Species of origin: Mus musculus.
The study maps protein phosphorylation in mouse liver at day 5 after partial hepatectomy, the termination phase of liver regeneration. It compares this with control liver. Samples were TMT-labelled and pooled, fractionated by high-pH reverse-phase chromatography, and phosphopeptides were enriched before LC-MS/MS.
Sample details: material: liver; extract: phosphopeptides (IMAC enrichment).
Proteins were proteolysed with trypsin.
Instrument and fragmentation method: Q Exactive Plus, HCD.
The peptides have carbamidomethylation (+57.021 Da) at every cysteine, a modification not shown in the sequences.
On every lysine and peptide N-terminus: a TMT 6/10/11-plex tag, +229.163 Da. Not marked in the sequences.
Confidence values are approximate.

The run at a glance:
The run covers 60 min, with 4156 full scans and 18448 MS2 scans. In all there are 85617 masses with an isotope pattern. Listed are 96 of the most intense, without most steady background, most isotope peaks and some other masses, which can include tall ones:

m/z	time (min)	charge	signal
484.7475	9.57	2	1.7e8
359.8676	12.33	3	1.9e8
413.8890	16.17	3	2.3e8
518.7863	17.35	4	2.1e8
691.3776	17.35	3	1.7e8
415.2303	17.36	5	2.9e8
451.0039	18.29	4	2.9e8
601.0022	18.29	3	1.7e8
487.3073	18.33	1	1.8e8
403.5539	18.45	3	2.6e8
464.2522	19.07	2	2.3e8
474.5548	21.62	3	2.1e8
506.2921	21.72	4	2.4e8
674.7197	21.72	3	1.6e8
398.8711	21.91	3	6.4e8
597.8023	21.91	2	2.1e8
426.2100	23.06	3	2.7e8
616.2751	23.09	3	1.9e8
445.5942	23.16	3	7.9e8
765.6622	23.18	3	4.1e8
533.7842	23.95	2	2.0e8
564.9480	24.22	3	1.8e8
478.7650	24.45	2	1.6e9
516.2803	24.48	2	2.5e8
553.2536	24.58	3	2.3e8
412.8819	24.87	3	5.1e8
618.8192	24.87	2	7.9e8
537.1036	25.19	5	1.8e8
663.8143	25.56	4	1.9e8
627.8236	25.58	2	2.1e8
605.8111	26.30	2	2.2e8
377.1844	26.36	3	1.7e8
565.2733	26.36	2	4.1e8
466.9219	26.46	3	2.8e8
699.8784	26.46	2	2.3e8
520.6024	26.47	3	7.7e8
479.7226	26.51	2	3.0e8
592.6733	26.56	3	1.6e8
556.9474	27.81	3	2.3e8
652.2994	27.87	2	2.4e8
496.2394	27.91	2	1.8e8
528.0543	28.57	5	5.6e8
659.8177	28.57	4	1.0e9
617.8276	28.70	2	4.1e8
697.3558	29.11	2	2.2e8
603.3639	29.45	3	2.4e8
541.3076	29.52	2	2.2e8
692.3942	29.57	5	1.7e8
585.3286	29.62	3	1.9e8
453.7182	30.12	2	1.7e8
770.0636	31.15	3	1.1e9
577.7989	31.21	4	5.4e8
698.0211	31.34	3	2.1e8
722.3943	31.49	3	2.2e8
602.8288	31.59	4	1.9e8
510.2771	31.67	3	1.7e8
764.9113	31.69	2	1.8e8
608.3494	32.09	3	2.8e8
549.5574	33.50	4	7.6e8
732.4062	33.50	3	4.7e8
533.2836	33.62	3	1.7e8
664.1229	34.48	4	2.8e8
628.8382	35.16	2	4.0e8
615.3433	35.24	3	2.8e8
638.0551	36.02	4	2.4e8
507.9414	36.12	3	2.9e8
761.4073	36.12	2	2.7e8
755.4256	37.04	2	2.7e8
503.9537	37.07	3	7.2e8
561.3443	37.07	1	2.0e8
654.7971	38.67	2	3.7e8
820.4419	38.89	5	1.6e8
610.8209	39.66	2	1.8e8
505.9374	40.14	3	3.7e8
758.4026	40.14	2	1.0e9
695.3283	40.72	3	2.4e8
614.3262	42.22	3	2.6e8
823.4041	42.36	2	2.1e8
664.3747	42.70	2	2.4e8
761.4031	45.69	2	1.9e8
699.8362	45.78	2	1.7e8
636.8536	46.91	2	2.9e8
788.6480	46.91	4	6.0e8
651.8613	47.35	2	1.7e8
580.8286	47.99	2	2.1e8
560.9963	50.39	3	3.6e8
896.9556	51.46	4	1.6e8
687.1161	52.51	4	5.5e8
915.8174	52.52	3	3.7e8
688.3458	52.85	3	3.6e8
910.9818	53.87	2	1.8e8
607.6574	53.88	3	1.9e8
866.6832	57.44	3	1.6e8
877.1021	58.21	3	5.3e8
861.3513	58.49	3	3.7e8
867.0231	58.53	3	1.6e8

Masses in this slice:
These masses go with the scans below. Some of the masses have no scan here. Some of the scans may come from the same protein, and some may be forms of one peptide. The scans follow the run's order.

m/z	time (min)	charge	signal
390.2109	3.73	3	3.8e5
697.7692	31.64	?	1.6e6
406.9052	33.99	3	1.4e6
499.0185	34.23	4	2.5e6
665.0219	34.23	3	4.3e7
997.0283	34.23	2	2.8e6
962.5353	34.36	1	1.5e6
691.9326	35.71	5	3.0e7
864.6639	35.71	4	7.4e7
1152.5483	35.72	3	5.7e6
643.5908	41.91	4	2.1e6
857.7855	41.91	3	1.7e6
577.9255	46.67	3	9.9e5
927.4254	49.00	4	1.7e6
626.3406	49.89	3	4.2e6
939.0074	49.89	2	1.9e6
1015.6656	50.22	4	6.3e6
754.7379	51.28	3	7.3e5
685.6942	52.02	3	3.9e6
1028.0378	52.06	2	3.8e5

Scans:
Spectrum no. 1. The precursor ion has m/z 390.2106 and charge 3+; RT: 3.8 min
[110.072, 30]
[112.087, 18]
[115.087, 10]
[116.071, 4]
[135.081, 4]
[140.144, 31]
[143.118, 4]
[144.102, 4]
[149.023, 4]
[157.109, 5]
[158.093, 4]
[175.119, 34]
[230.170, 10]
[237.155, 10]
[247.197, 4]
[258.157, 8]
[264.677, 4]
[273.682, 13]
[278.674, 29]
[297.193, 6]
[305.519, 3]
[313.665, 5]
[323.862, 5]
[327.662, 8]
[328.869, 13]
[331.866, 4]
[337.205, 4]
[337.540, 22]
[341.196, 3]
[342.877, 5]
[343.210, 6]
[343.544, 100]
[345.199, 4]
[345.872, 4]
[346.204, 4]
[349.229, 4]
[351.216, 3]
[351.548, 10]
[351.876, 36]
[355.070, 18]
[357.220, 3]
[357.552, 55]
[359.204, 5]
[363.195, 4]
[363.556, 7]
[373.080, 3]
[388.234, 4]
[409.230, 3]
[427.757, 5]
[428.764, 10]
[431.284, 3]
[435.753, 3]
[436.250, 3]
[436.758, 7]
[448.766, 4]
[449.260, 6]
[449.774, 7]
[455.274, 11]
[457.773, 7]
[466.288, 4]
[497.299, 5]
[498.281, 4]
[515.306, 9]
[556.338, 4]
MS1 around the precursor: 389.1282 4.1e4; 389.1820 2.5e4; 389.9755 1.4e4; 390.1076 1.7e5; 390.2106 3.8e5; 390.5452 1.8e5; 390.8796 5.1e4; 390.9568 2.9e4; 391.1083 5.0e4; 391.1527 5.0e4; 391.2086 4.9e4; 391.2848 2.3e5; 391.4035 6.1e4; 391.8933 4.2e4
Annotation: no assignments
Leading candidate: no peptide assigned

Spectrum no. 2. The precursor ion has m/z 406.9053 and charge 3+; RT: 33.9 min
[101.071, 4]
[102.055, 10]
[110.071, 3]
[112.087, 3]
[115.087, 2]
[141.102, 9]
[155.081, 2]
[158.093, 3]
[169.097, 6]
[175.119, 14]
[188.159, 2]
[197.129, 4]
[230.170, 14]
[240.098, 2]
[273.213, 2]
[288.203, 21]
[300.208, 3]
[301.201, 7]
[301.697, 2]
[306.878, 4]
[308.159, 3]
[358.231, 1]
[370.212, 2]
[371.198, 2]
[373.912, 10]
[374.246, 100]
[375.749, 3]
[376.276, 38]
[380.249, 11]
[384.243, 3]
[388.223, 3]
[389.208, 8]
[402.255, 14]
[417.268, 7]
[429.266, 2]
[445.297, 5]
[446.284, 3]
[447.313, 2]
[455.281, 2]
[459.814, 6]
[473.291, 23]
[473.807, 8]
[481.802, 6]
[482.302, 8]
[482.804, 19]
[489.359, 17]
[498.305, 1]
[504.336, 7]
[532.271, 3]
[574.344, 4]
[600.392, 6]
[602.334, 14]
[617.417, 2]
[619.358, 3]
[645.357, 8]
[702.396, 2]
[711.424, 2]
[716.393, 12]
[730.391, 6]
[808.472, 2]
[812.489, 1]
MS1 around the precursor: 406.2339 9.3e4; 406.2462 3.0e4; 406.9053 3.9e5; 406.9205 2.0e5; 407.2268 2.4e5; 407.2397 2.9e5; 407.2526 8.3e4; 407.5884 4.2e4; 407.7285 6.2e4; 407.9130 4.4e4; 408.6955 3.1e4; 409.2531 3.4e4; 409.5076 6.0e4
Annotation: no assignments
Leading candidate: no peptide assigned

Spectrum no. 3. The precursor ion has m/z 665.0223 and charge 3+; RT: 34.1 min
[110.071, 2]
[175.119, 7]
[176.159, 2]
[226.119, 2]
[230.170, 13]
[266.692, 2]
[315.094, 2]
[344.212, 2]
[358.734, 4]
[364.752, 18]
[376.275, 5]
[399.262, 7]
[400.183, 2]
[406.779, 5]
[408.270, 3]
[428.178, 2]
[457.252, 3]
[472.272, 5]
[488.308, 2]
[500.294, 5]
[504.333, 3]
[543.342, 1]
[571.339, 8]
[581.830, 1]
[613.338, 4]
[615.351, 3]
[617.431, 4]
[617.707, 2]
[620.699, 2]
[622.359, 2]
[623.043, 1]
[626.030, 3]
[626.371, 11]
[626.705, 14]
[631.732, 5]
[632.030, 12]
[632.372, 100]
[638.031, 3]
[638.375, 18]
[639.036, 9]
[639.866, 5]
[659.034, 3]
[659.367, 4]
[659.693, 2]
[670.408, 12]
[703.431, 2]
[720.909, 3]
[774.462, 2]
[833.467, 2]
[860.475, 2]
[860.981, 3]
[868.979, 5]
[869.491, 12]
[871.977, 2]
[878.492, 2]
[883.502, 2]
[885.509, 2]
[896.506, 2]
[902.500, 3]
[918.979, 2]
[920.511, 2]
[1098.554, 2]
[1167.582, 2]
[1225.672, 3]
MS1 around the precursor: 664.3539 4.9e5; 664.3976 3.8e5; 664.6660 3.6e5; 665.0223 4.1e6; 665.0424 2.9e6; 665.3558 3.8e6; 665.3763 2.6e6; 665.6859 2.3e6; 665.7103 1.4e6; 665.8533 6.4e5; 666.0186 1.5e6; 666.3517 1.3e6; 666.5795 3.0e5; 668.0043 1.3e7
Annotation: 175.119 [y1], 230.170 [intact tag], 266.692 [y2(2+)], 344.212 [b1], 364.752 [y4(2+)], 399.262 [y5-H3PO4(2+)], 472.272 [b2], 500.294 [y7-H3PO4(2+)], 543.342 [a3], 571.339 [b3], 613.338 [y9-H3PO4(2+)], 670.408 [b4], 860.981 [b12-H3PO4(2+)], 878.492 [b6-H2O], 896.506 [b6], 1098.554 [b8], 1167.582 [b9-H3PO4], 1225.672 [y9-H3PO4]
Leading candidate: NQVVPESDS(+79.97)PVKR [very likely] or NQVVPES(+79.97)DSPVKR [long shot]
Positional isomers that this scan does not fully resolve.

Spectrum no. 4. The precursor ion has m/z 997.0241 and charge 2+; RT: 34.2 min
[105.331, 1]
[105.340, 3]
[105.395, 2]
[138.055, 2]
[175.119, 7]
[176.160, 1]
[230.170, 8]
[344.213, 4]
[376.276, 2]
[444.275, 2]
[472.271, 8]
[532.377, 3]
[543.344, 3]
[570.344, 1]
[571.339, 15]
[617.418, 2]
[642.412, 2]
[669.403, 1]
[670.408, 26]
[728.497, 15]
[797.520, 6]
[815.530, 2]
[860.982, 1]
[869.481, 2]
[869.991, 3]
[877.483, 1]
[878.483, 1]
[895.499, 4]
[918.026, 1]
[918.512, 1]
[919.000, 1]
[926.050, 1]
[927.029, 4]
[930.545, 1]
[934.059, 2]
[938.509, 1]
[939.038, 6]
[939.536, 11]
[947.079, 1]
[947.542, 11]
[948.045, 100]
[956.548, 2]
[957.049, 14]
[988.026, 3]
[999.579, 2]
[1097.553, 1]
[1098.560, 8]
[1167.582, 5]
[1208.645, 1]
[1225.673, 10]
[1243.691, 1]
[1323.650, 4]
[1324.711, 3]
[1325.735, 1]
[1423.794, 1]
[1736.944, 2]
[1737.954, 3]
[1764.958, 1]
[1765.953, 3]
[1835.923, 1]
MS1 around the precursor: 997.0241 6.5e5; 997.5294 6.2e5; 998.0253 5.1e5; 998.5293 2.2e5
Same neutral mass as scan 3, at another charge and at about the same time. Recurring here: scan 3's b1, b2, b3, b4, b8 and y1.
Annotation: 175.119 [y1], 230.170 [intact tag], 344.213 [b1], 444.275 [a2], 472.271 [b2], 532.377 [y2], 543.344 [a3], 571.339 [b3], 642.412 [a4], 670.408 [b4], 728.497 [y4], 797.520 [y5-H3PO4], 860.982 [b12-H3PO4(2+)], 877.483 [y5-H2O], 878.483 [y5-H2O isotope], 895.499 [y5], 948.045 [parent-H3PO4(2+)], 988.026 [parent-H2O(2+)], 999.579 [y7-H3PO4], 1097.553 [y7], 1098.560 [b8], 1167.582 [b9-H3PO4], 1225.673 [y9-H3PO4], 1323.650 [y9]
Leading candidate: NQVVPESDS(+79.97)PVKR [very likely]

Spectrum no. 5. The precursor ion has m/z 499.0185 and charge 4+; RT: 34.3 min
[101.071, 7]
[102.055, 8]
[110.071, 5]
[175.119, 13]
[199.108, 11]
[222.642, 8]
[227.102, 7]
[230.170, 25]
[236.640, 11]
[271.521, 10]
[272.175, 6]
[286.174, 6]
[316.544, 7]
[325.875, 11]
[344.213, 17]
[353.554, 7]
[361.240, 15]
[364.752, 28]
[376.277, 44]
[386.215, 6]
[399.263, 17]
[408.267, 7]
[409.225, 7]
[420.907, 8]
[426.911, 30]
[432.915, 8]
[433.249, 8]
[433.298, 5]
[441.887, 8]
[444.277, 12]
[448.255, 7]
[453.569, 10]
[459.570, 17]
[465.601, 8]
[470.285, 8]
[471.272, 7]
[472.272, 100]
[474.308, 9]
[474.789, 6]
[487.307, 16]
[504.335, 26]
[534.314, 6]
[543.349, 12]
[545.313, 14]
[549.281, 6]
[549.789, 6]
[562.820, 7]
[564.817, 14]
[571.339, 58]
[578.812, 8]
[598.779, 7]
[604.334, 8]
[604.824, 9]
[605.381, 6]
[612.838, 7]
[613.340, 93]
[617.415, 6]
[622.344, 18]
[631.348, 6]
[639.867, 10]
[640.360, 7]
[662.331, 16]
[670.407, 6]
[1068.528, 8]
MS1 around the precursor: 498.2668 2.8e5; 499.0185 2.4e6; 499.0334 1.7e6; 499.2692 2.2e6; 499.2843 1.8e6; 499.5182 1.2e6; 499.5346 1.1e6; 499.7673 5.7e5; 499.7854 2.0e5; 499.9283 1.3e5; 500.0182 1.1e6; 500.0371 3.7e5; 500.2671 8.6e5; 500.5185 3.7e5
The same neutral mass as scan 3, in a different charge state and at about the same time. The peaks in common include that scan's b1, b2, b3, b4, y1 and y4(2+).
Annotation: 101.071 [Imm-Q], 102.055 [Imm-E], 175.119 [y1], 199.108 [int(PE-CO)], 227.102 [int(PE)], 230.170 [intact tag], 344.213 [b1], 364.752 [y4(2+)], 399.263 [y5-H3PO4(2+)], 441.887 [y9(3+)], 444.277 [a2], 448.255 [y5(2+)], 472.272 [b2], 543.349 [a3], 549.281 [y7(2+)], 564.817 [y8-H3PO4(2+)], 571.339 [b3], 613.340 [y9-H3PO4(2+)], 662.331 [y9(2+)], 670.407 [b4]
Leading candidate: NQVVPESDS(+79.97)PVKR [very likely]

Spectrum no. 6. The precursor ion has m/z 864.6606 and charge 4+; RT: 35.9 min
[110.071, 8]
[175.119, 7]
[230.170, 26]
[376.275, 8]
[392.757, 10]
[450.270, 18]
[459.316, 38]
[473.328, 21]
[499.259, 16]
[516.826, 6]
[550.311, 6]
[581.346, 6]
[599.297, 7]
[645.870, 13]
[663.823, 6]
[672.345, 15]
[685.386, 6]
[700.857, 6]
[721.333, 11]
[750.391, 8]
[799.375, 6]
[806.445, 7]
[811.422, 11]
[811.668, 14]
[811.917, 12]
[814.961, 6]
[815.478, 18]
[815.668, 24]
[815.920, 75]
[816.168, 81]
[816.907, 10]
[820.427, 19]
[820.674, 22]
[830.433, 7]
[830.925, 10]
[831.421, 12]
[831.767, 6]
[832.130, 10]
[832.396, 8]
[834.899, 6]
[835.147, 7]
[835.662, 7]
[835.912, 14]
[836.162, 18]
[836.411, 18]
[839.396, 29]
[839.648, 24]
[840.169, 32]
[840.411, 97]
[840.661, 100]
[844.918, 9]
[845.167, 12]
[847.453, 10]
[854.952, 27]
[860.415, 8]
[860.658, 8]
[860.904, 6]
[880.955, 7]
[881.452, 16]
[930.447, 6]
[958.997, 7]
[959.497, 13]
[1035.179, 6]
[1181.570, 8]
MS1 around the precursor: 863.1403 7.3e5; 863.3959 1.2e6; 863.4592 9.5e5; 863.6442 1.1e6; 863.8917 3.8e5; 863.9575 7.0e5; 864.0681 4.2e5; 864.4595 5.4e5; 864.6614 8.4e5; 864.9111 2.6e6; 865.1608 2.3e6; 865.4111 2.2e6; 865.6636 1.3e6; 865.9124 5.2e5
Annotation: 230.170 [intact tag], 376.275 [y1], 392.757 [b3-H3PO4(2+)], 450.270 [b4-H3PO4(2+)], 459.316 [y4(2+)], 473.328 [y2], 499.259 [b4(2+)], 516.826 [y5(2+)], 550.311 [b6-H3PO4(2+)], 581.346 [y6(2+)], 599.297 [b6(2+)], 645.870 [y7(2+)], 663.823 [b7(2+)], 672.345 [b8-H3PO4(2+)], 700.857 [b9-H3PO4(2+)], 721.333 [b8(2+)], 750.391 [b10-H3PO4(2+)], 799.375 [b10(2+)], 830.433 [y11-H3PO4(2+)], 840.169 [parent-H3PO4(4+)], 880.955 [y12-H3PO4(2+)], 958.997 [y14-H3PO4(2+)], 959.497 [y14-H3PO4(2+) isotope]
Leading candidate: QKS(+79.97)DAEEDGVTGS(+79.97)QDEEDSKPK [very likely]

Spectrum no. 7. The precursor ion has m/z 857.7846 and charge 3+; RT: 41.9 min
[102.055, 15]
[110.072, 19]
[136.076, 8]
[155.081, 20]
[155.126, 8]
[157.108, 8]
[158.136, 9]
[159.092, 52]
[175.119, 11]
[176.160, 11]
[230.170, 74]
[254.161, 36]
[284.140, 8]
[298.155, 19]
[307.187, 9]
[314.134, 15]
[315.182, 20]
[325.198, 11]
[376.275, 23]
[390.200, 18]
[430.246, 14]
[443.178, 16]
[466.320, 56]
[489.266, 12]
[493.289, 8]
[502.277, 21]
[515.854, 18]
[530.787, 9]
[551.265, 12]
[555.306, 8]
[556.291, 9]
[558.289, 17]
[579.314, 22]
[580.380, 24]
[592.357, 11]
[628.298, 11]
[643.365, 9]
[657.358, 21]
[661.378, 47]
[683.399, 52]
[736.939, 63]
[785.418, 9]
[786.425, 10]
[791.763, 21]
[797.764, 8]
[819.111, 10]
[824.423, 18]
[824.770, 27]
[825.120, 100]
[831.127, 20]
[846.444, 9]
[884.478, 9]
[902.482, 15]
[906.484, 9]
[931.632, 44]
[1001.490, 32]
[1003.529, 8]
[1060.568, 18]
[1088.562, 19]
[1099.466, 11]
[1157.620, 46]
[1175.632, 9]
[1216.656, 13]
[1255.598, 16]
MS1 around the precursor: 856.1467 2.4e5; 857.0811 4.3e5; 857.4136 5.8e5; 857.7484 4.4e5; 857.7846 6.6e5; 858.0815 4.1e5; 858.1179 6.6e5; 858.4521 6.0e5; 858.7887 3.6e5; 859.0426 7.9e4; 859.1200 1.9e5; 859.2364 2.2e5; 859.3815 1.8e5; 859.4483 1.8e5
Annotation: 102.055 [Imm-E], 230.170 [intact tag], 314.134 [int(TDP)], 376.275 [y1], 390.200 [b1], 443.178 [int(PTDE)], 466.320 [y4(2+)], 489.266 [b2], 515.854 [y5(2+)], 558.289 [b3-H3PO4], 580.380 [y6(2+)], 657.358 [b4-H3PO4], 736.939 [y9(2+)], 785.418 [b5-H3PO4], 825.120 [parent-H3PO4(3+)], 931.632 [y4], 1001.490 [b7-H3PO4], 1099.466 [b7]
Leading candidate: CVS(+79.97)VQTDPTDEVPTKK [near certain]

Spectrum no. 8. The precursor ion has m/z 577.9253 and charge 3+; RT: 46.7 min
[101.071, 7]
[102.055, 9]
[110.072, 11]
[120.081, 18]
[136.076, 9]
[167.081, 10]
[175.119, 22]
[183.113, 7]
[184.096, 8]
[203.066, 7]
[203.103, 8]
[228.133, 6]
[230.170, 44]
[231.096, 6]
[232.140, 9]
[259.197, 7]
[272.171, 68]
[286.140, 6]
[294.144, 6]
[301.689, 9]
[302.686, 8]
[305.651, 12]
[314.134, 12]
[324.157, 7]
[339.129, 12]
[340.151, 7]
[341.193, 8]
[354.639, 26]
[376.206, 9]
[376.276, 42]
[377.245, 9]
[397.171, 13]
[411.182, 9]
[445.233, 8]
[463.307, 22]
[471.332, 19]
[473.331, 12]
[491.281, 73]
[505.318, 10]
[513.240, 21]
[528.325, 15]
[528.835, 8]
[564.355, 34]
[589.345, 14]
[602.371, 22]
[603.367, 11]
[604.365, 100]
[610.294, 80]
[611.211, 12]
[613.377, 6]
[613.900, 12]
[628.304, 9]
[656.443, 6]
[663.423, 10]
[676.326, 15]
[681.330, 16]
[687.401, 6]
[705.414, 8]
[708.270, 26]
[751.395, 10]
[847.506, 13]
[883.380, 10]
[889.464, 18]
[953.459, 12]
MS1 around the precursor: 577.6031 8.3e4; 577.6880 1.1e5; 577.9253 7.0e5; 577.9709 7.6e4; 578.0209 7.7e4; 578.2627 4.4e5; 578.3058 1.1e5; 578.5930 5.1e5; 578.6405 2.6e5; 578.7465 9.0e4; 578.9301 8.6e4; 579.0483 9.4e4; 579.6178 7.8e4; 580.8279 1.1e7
Annotation: 120.081 [Imm-F], 175.119 [y1], 203.066 [int(SD)], 228.133 [int(NL)], 230.170 [intact tag], 272.171 [y2], 305.651 [y6-H3PO4(2+)], 341.193 [y3-H3PO4], 354.639 [y6(2+)], 491.281 [b2], 513.240 [y5-H3PO4], 604.365 [b3], 610.294 [y6-H3PO4], 681.330 [y7-H3PO4], 687.401 [b4-CH4SO], 708.270 [y6], 751.395 [b4], 889.464 [b6-CH4SO], 953.459 [b6]
Leading candidate: FNLM(+15.99)SDAPGDS(+79.97)PR [near certain]

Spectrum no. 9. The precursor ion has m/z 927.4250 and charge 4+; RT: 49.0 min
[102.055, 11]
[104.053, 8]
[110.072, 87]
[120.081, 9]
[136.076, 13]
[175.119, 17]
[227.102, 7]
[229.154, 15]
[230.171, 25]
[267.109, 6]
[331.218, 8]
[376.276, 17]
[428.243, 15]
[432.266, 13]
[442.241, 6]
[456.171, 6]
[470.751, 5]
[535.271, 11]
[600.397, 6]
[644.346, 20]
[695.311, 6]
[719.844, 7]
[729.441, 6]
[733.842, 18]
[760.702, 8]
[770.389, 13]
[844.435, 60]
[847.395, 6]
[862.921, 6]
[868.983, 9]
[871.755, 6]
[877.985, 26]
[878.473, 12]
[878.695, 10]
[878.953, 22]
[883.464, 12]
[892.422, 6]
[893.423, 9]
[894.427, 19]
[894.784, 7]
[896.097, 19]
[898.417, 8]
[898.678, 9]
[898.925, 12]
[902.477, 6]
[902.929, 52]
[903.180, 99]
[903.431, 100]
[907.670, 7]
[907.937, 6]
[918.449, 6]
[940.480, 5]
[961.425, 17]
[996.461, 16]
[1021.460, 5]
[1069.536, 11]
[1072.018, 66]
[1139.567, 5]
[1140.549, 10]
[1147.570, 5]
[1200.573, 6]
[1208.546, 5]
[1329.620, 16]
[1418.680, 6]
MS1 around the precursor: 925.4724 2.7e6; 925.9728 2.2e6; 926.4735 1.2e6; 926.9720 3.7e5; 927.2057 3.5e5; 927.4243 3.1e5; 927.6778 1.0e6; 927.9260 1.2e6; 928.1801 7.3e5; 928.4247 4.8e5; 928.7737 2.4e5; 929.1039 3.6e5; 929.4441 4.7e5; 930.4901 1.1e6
Annotation: 102.055 [Imm-E], 104.053 [Imm-M], 110.072 [Imm-H], 175.119 [y1], 227.102 [int(PE)], 230.171 [intact tag], 267.109 [int(EH)], 331.218 [b1], 432.266 [b2], 456.171 [int(PEND)], 644.346 [b4], 695.311 [y6], 733.842 [b12-H3PO4(2+)], 760.702 [y20(3+)], 770.389 [b6-H3PO4], 844.435 [y15(2+)], 847.395 [y22(3+)], 902.929 [parent-H3PO4(4+)], 903.180 [parent-H3PO4(4+) isotope], 903.431 [parent-H3PO4(4+) 2nd isotope], 961.425 [b16-H3PO4(2+)], 996.461 [y9], 1069.536 [b9-H3PO4], 1072.018 [y19(2+)], 1140.549 [y20(2+)], 1200.573 [b10-H3PO4], 1208.546 [y11], 1329.620 [b11-H3PO4], 1418.680 [y13]
Leading candidate: TTPDGS(+79.97)IGEMEHPENDLRPLPDVAMTGTCTR [near certain]

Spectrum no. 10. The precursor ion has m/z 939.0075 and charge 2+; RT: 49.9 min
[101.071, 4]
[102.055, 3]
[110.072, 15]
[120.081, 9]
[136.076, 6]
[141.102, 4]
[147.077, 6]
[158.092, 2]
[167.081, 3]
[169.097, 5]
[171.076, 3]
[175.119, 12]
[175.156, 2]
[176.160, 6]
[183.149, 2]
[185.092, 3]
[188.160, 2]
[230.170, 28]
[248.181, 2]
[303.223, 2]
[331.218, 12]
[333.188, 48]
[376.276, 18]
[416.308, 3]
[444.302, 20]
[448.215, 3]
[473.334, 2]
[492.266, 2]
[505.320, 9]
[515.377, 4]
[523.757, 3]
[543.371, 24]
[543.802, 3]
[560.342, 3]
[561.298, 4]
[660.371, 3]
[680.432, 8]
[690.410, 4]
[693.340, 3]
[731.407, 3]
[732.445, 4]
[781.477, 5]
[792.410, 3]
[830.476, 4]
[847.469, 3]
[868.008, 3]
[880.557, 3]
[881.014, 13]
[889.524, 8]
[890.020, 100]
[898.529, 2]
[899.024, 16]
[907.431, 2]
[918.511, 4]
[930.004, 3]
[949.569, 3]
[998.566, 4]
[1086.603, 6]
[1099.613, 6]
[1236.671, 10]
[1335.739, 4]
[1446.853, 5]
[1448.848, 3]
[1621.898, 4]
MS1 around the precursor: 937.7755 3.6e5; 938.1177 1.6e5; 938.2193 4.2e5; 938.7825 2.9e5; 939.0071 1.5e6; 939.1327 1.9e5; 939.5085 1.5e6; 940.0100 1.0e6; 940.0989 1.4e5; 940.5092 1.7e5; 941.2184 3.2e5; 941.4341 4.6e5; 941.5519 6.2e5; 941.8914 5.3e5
Annotation: 110.072 [Imm-H], 158.092 [y1-NH3], 175.119 [y1], 230.170 [intact tag], 303.223 [a1], 331.218 [b1], 333.188 [y3], 416.308 [a2], 444.302 [b2], 448.215 [y4], 515.377 [a3], 543.371 [b3], 560.342 [b9-H3PO4(2+)], 561.298 [y5], 660.371 [y6], 680.432 [b4], 731.407 [y7], 781.477 [b5], 830.476 [y8], 890.020 [parent-H3PO4(2+)], 930.004 [parent-H2O(2+)], 949.569 [b7-H3PO4], 998.566 [y10-H3PO4], 1099.613 [y11-H3PO4], 1236.671 [y12-H3PO4], 1335.739 [y13-H3PO4], 1446.853 [b12-H3PO4]
Leading candidate: TLVHTVS(+79.97)VAVIDGTR [near certain]

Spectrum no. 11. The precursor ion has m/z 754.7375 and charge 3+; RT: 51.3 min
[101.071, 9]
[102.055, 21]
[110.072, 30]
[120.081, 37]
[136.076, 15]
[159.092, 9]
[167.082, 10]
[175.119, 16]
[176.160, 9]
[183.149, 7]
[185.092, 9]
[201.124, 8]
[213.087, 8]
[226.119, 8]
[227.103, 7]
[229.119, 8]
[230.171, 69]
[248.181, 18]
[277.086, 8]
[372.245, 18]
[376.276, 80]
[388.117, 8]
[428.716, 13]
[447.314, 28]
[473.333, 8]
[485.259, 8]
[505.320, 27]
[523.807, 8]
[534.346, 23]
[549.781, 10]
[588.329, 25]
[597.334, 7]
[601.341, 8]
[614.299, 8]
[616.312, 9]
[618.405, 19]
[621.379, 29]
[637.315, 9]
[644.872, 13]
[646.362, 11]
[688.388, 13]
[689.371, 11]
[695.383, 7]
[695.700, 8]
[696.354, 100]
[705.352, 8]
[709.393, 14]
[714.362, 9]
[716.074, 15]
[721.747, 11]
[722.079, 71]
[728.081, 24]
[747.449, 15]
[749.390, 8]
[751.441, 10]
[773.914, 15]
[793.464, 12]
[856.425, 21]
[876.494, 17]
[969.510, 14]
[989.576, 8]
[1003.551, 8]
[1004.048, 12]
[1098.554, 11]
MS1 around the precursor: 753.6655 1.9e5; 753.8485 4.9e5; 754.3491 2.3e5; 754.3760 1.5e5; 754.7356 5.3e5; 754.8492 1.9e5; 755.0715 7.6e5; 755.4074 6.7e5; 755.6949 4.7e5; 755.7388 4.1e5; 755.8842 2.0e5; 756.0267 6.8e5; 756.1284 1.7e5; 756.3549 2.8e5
Annotation: 102.055 [Imm-E], 230.171 [intact tag], 372.245 [b3-H3PO4(2+)], 376.276 [y1], 505.320 [y2], 523.807 [b6-H3PO4(2+)], 588.329 [b7-H3PO4(2+)], 618.405 [y3], 637.315 [b7(2+)], 644.872 [b8-H3PO4(2+)], 709.393 [b9-H3PO4(2+)], 722.079 [parent-H3PO4(3+)], 747.449 [y4], 773.914 [b10-H3PO4(2+)], 876.494 [y5], 989.576 [y6]
Leading candidate: SKS(+79.97)MTAELEELEK [toss-up] or S(+79.97)KSMTAELEELEK [toss-up]
Positional isomers that this scan does not fully resolve.

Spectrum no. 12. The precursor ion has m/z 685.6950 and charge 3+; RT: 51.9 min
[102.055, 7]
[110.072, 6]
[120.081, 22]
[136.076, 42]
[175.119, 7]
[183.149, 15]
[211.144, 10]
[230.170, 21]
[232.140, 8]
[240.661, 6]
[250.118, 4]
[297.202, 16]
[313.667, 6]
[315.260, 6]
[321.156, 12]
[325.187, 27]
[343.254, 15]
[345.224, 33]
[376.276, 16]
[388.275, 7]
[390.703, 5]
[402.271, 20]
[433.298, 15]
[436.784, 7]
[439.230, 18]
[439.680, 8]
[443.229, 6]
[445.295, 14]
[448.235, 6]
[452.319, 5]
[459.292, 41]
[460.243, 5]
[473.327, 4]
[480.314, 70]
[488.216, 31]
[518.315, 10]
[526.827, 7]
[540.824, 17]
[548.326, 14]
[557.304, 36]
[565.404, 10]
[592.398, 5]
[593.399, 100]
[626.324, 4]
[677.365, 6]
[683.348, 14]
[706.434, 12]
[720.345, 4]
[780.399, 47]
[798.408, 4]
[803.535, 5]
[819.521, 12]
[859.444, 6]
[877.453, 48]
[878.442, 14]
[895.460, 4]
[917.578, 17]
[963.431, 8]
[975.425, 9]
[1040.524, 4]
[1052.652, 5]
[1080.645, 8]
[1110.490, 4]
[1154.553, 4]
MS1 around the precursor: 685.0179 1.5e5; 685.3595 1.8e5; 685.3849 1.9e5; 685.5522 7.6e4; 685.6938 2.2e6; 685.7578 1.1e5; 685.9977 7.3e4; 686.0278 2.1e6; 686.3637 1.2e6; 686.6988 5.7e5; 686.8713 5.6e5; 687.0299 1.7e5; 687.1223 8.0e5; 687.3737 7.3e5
Annotation: 110.072 [Imm-H], 136.076 [Imm-Y], 175.119 [y1], 183.149 [int(LP-CO)], 211.144 [int(LP)], 230.170 [intact tag], 232.140 [y2], 240.661 [b2(2+)], 297.202 [b3(2+)], 313.667 [y6-H3PO4(2+)], 315.260 [a1], 325.187 [int(PLN)], 343.254 [b1], 345.224 [y3], 390.703 [y8-H3PO4(2+)], 402.271 [b5(2+)], 439.230 [y9-H3PO4(2+)], 443.229 [y4-NH3], 452.319 [a2], 459.292 [b6(2+)], 480.314 [b2], 488.216 [y9(2+)], 540.824 [b7(2+)], 557.304 [y5], 565.404 [a3], 593.399 [b3], 626.324 [y6-H3PO4], 683.348 [y7-H3PO4], 780.399 [y8-H3PO4], 798.408 [b12(2+)], 803.535 [b5], 877.453 [y9-H3PO4], 917.578 [b6], 975.425 [y9], 1040.524 [y10-H3PO4], 1052.652 [a7], 1080.645 [b7], 1154.553 [y11-H3PO4]
Leading candidate: IHLPLNYPPGS(+79.97)PDLGR [near certain]

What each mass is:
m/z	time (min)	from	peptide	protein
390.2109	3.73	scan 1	not assigned	-
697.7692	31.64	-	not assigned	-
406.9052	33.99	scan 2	not assigned	-
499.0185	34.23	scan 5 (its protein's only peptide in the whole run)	NQVVPESDS(+79.97)PVKR	Lig1 (rests on one peptide)
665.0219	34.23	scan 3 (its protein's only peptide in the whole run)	NQVVPESDS(+79.97)PVKR (site uncertain)	Lig1 (rests on one peptide)
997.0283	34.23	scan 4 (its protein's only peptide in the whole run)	NQVVPESDS(+79.97)PVKR	Lig1 (rests on one peptide)
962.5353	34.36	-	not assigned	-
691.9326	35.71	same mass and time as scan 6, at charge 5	QKS(+79.97)DAEEDGVTGS(+79.97)QDEEDSKPK	Canx
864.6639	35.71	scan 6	QKS(+79.97)DAEEDGVTGS(+79.97)QDEEDSKPK	Canx
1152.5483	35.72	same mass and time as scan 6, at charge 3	QKS(+79.97)DAEEDGVTGS(+79.97)QDEEDSKPK	Canx
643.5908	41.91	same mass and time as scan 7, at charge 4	CVS(+79.97)VQTDPTDEVPTKK	Son
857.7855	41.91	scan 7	CVS(+79.97)VQTDPTDEVPTKK	Son
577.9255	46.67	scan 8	FNLM(+15.99)SDAPGDS(+79.97)PR	Pcdh1
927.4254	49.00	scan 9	TTPDGS(+79.97)IGEMEHPENDLRPLPDVAMTGTCTR	Pcdh1
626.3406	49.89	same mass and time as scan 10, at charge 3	TLVHTVS(+79.97)VAVIDGTR	Akap12
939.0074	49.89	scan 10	TLVHTVS(+79.97)VAVIDGTR	Akap12
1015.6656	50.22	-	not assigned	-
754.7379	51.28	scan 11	SKS(+79.97)MTAELEELEK (site uncertain)	Shank3 (or a close relative)
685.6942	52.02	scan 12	IHLPLNYPPGS(+79.97)PDLGR	Pcdh1
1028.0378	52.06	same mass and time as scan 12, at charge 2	IHLPLNYPPGS(+79.97)PDLGR	Pcdh1

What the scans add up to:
- Scans 8, 9 and 12: 3 peptides of Protocadherin 1 (Pcdh1, F7BJK1). These scans cover residues 778-806 and 931-961 of its 1077 residues.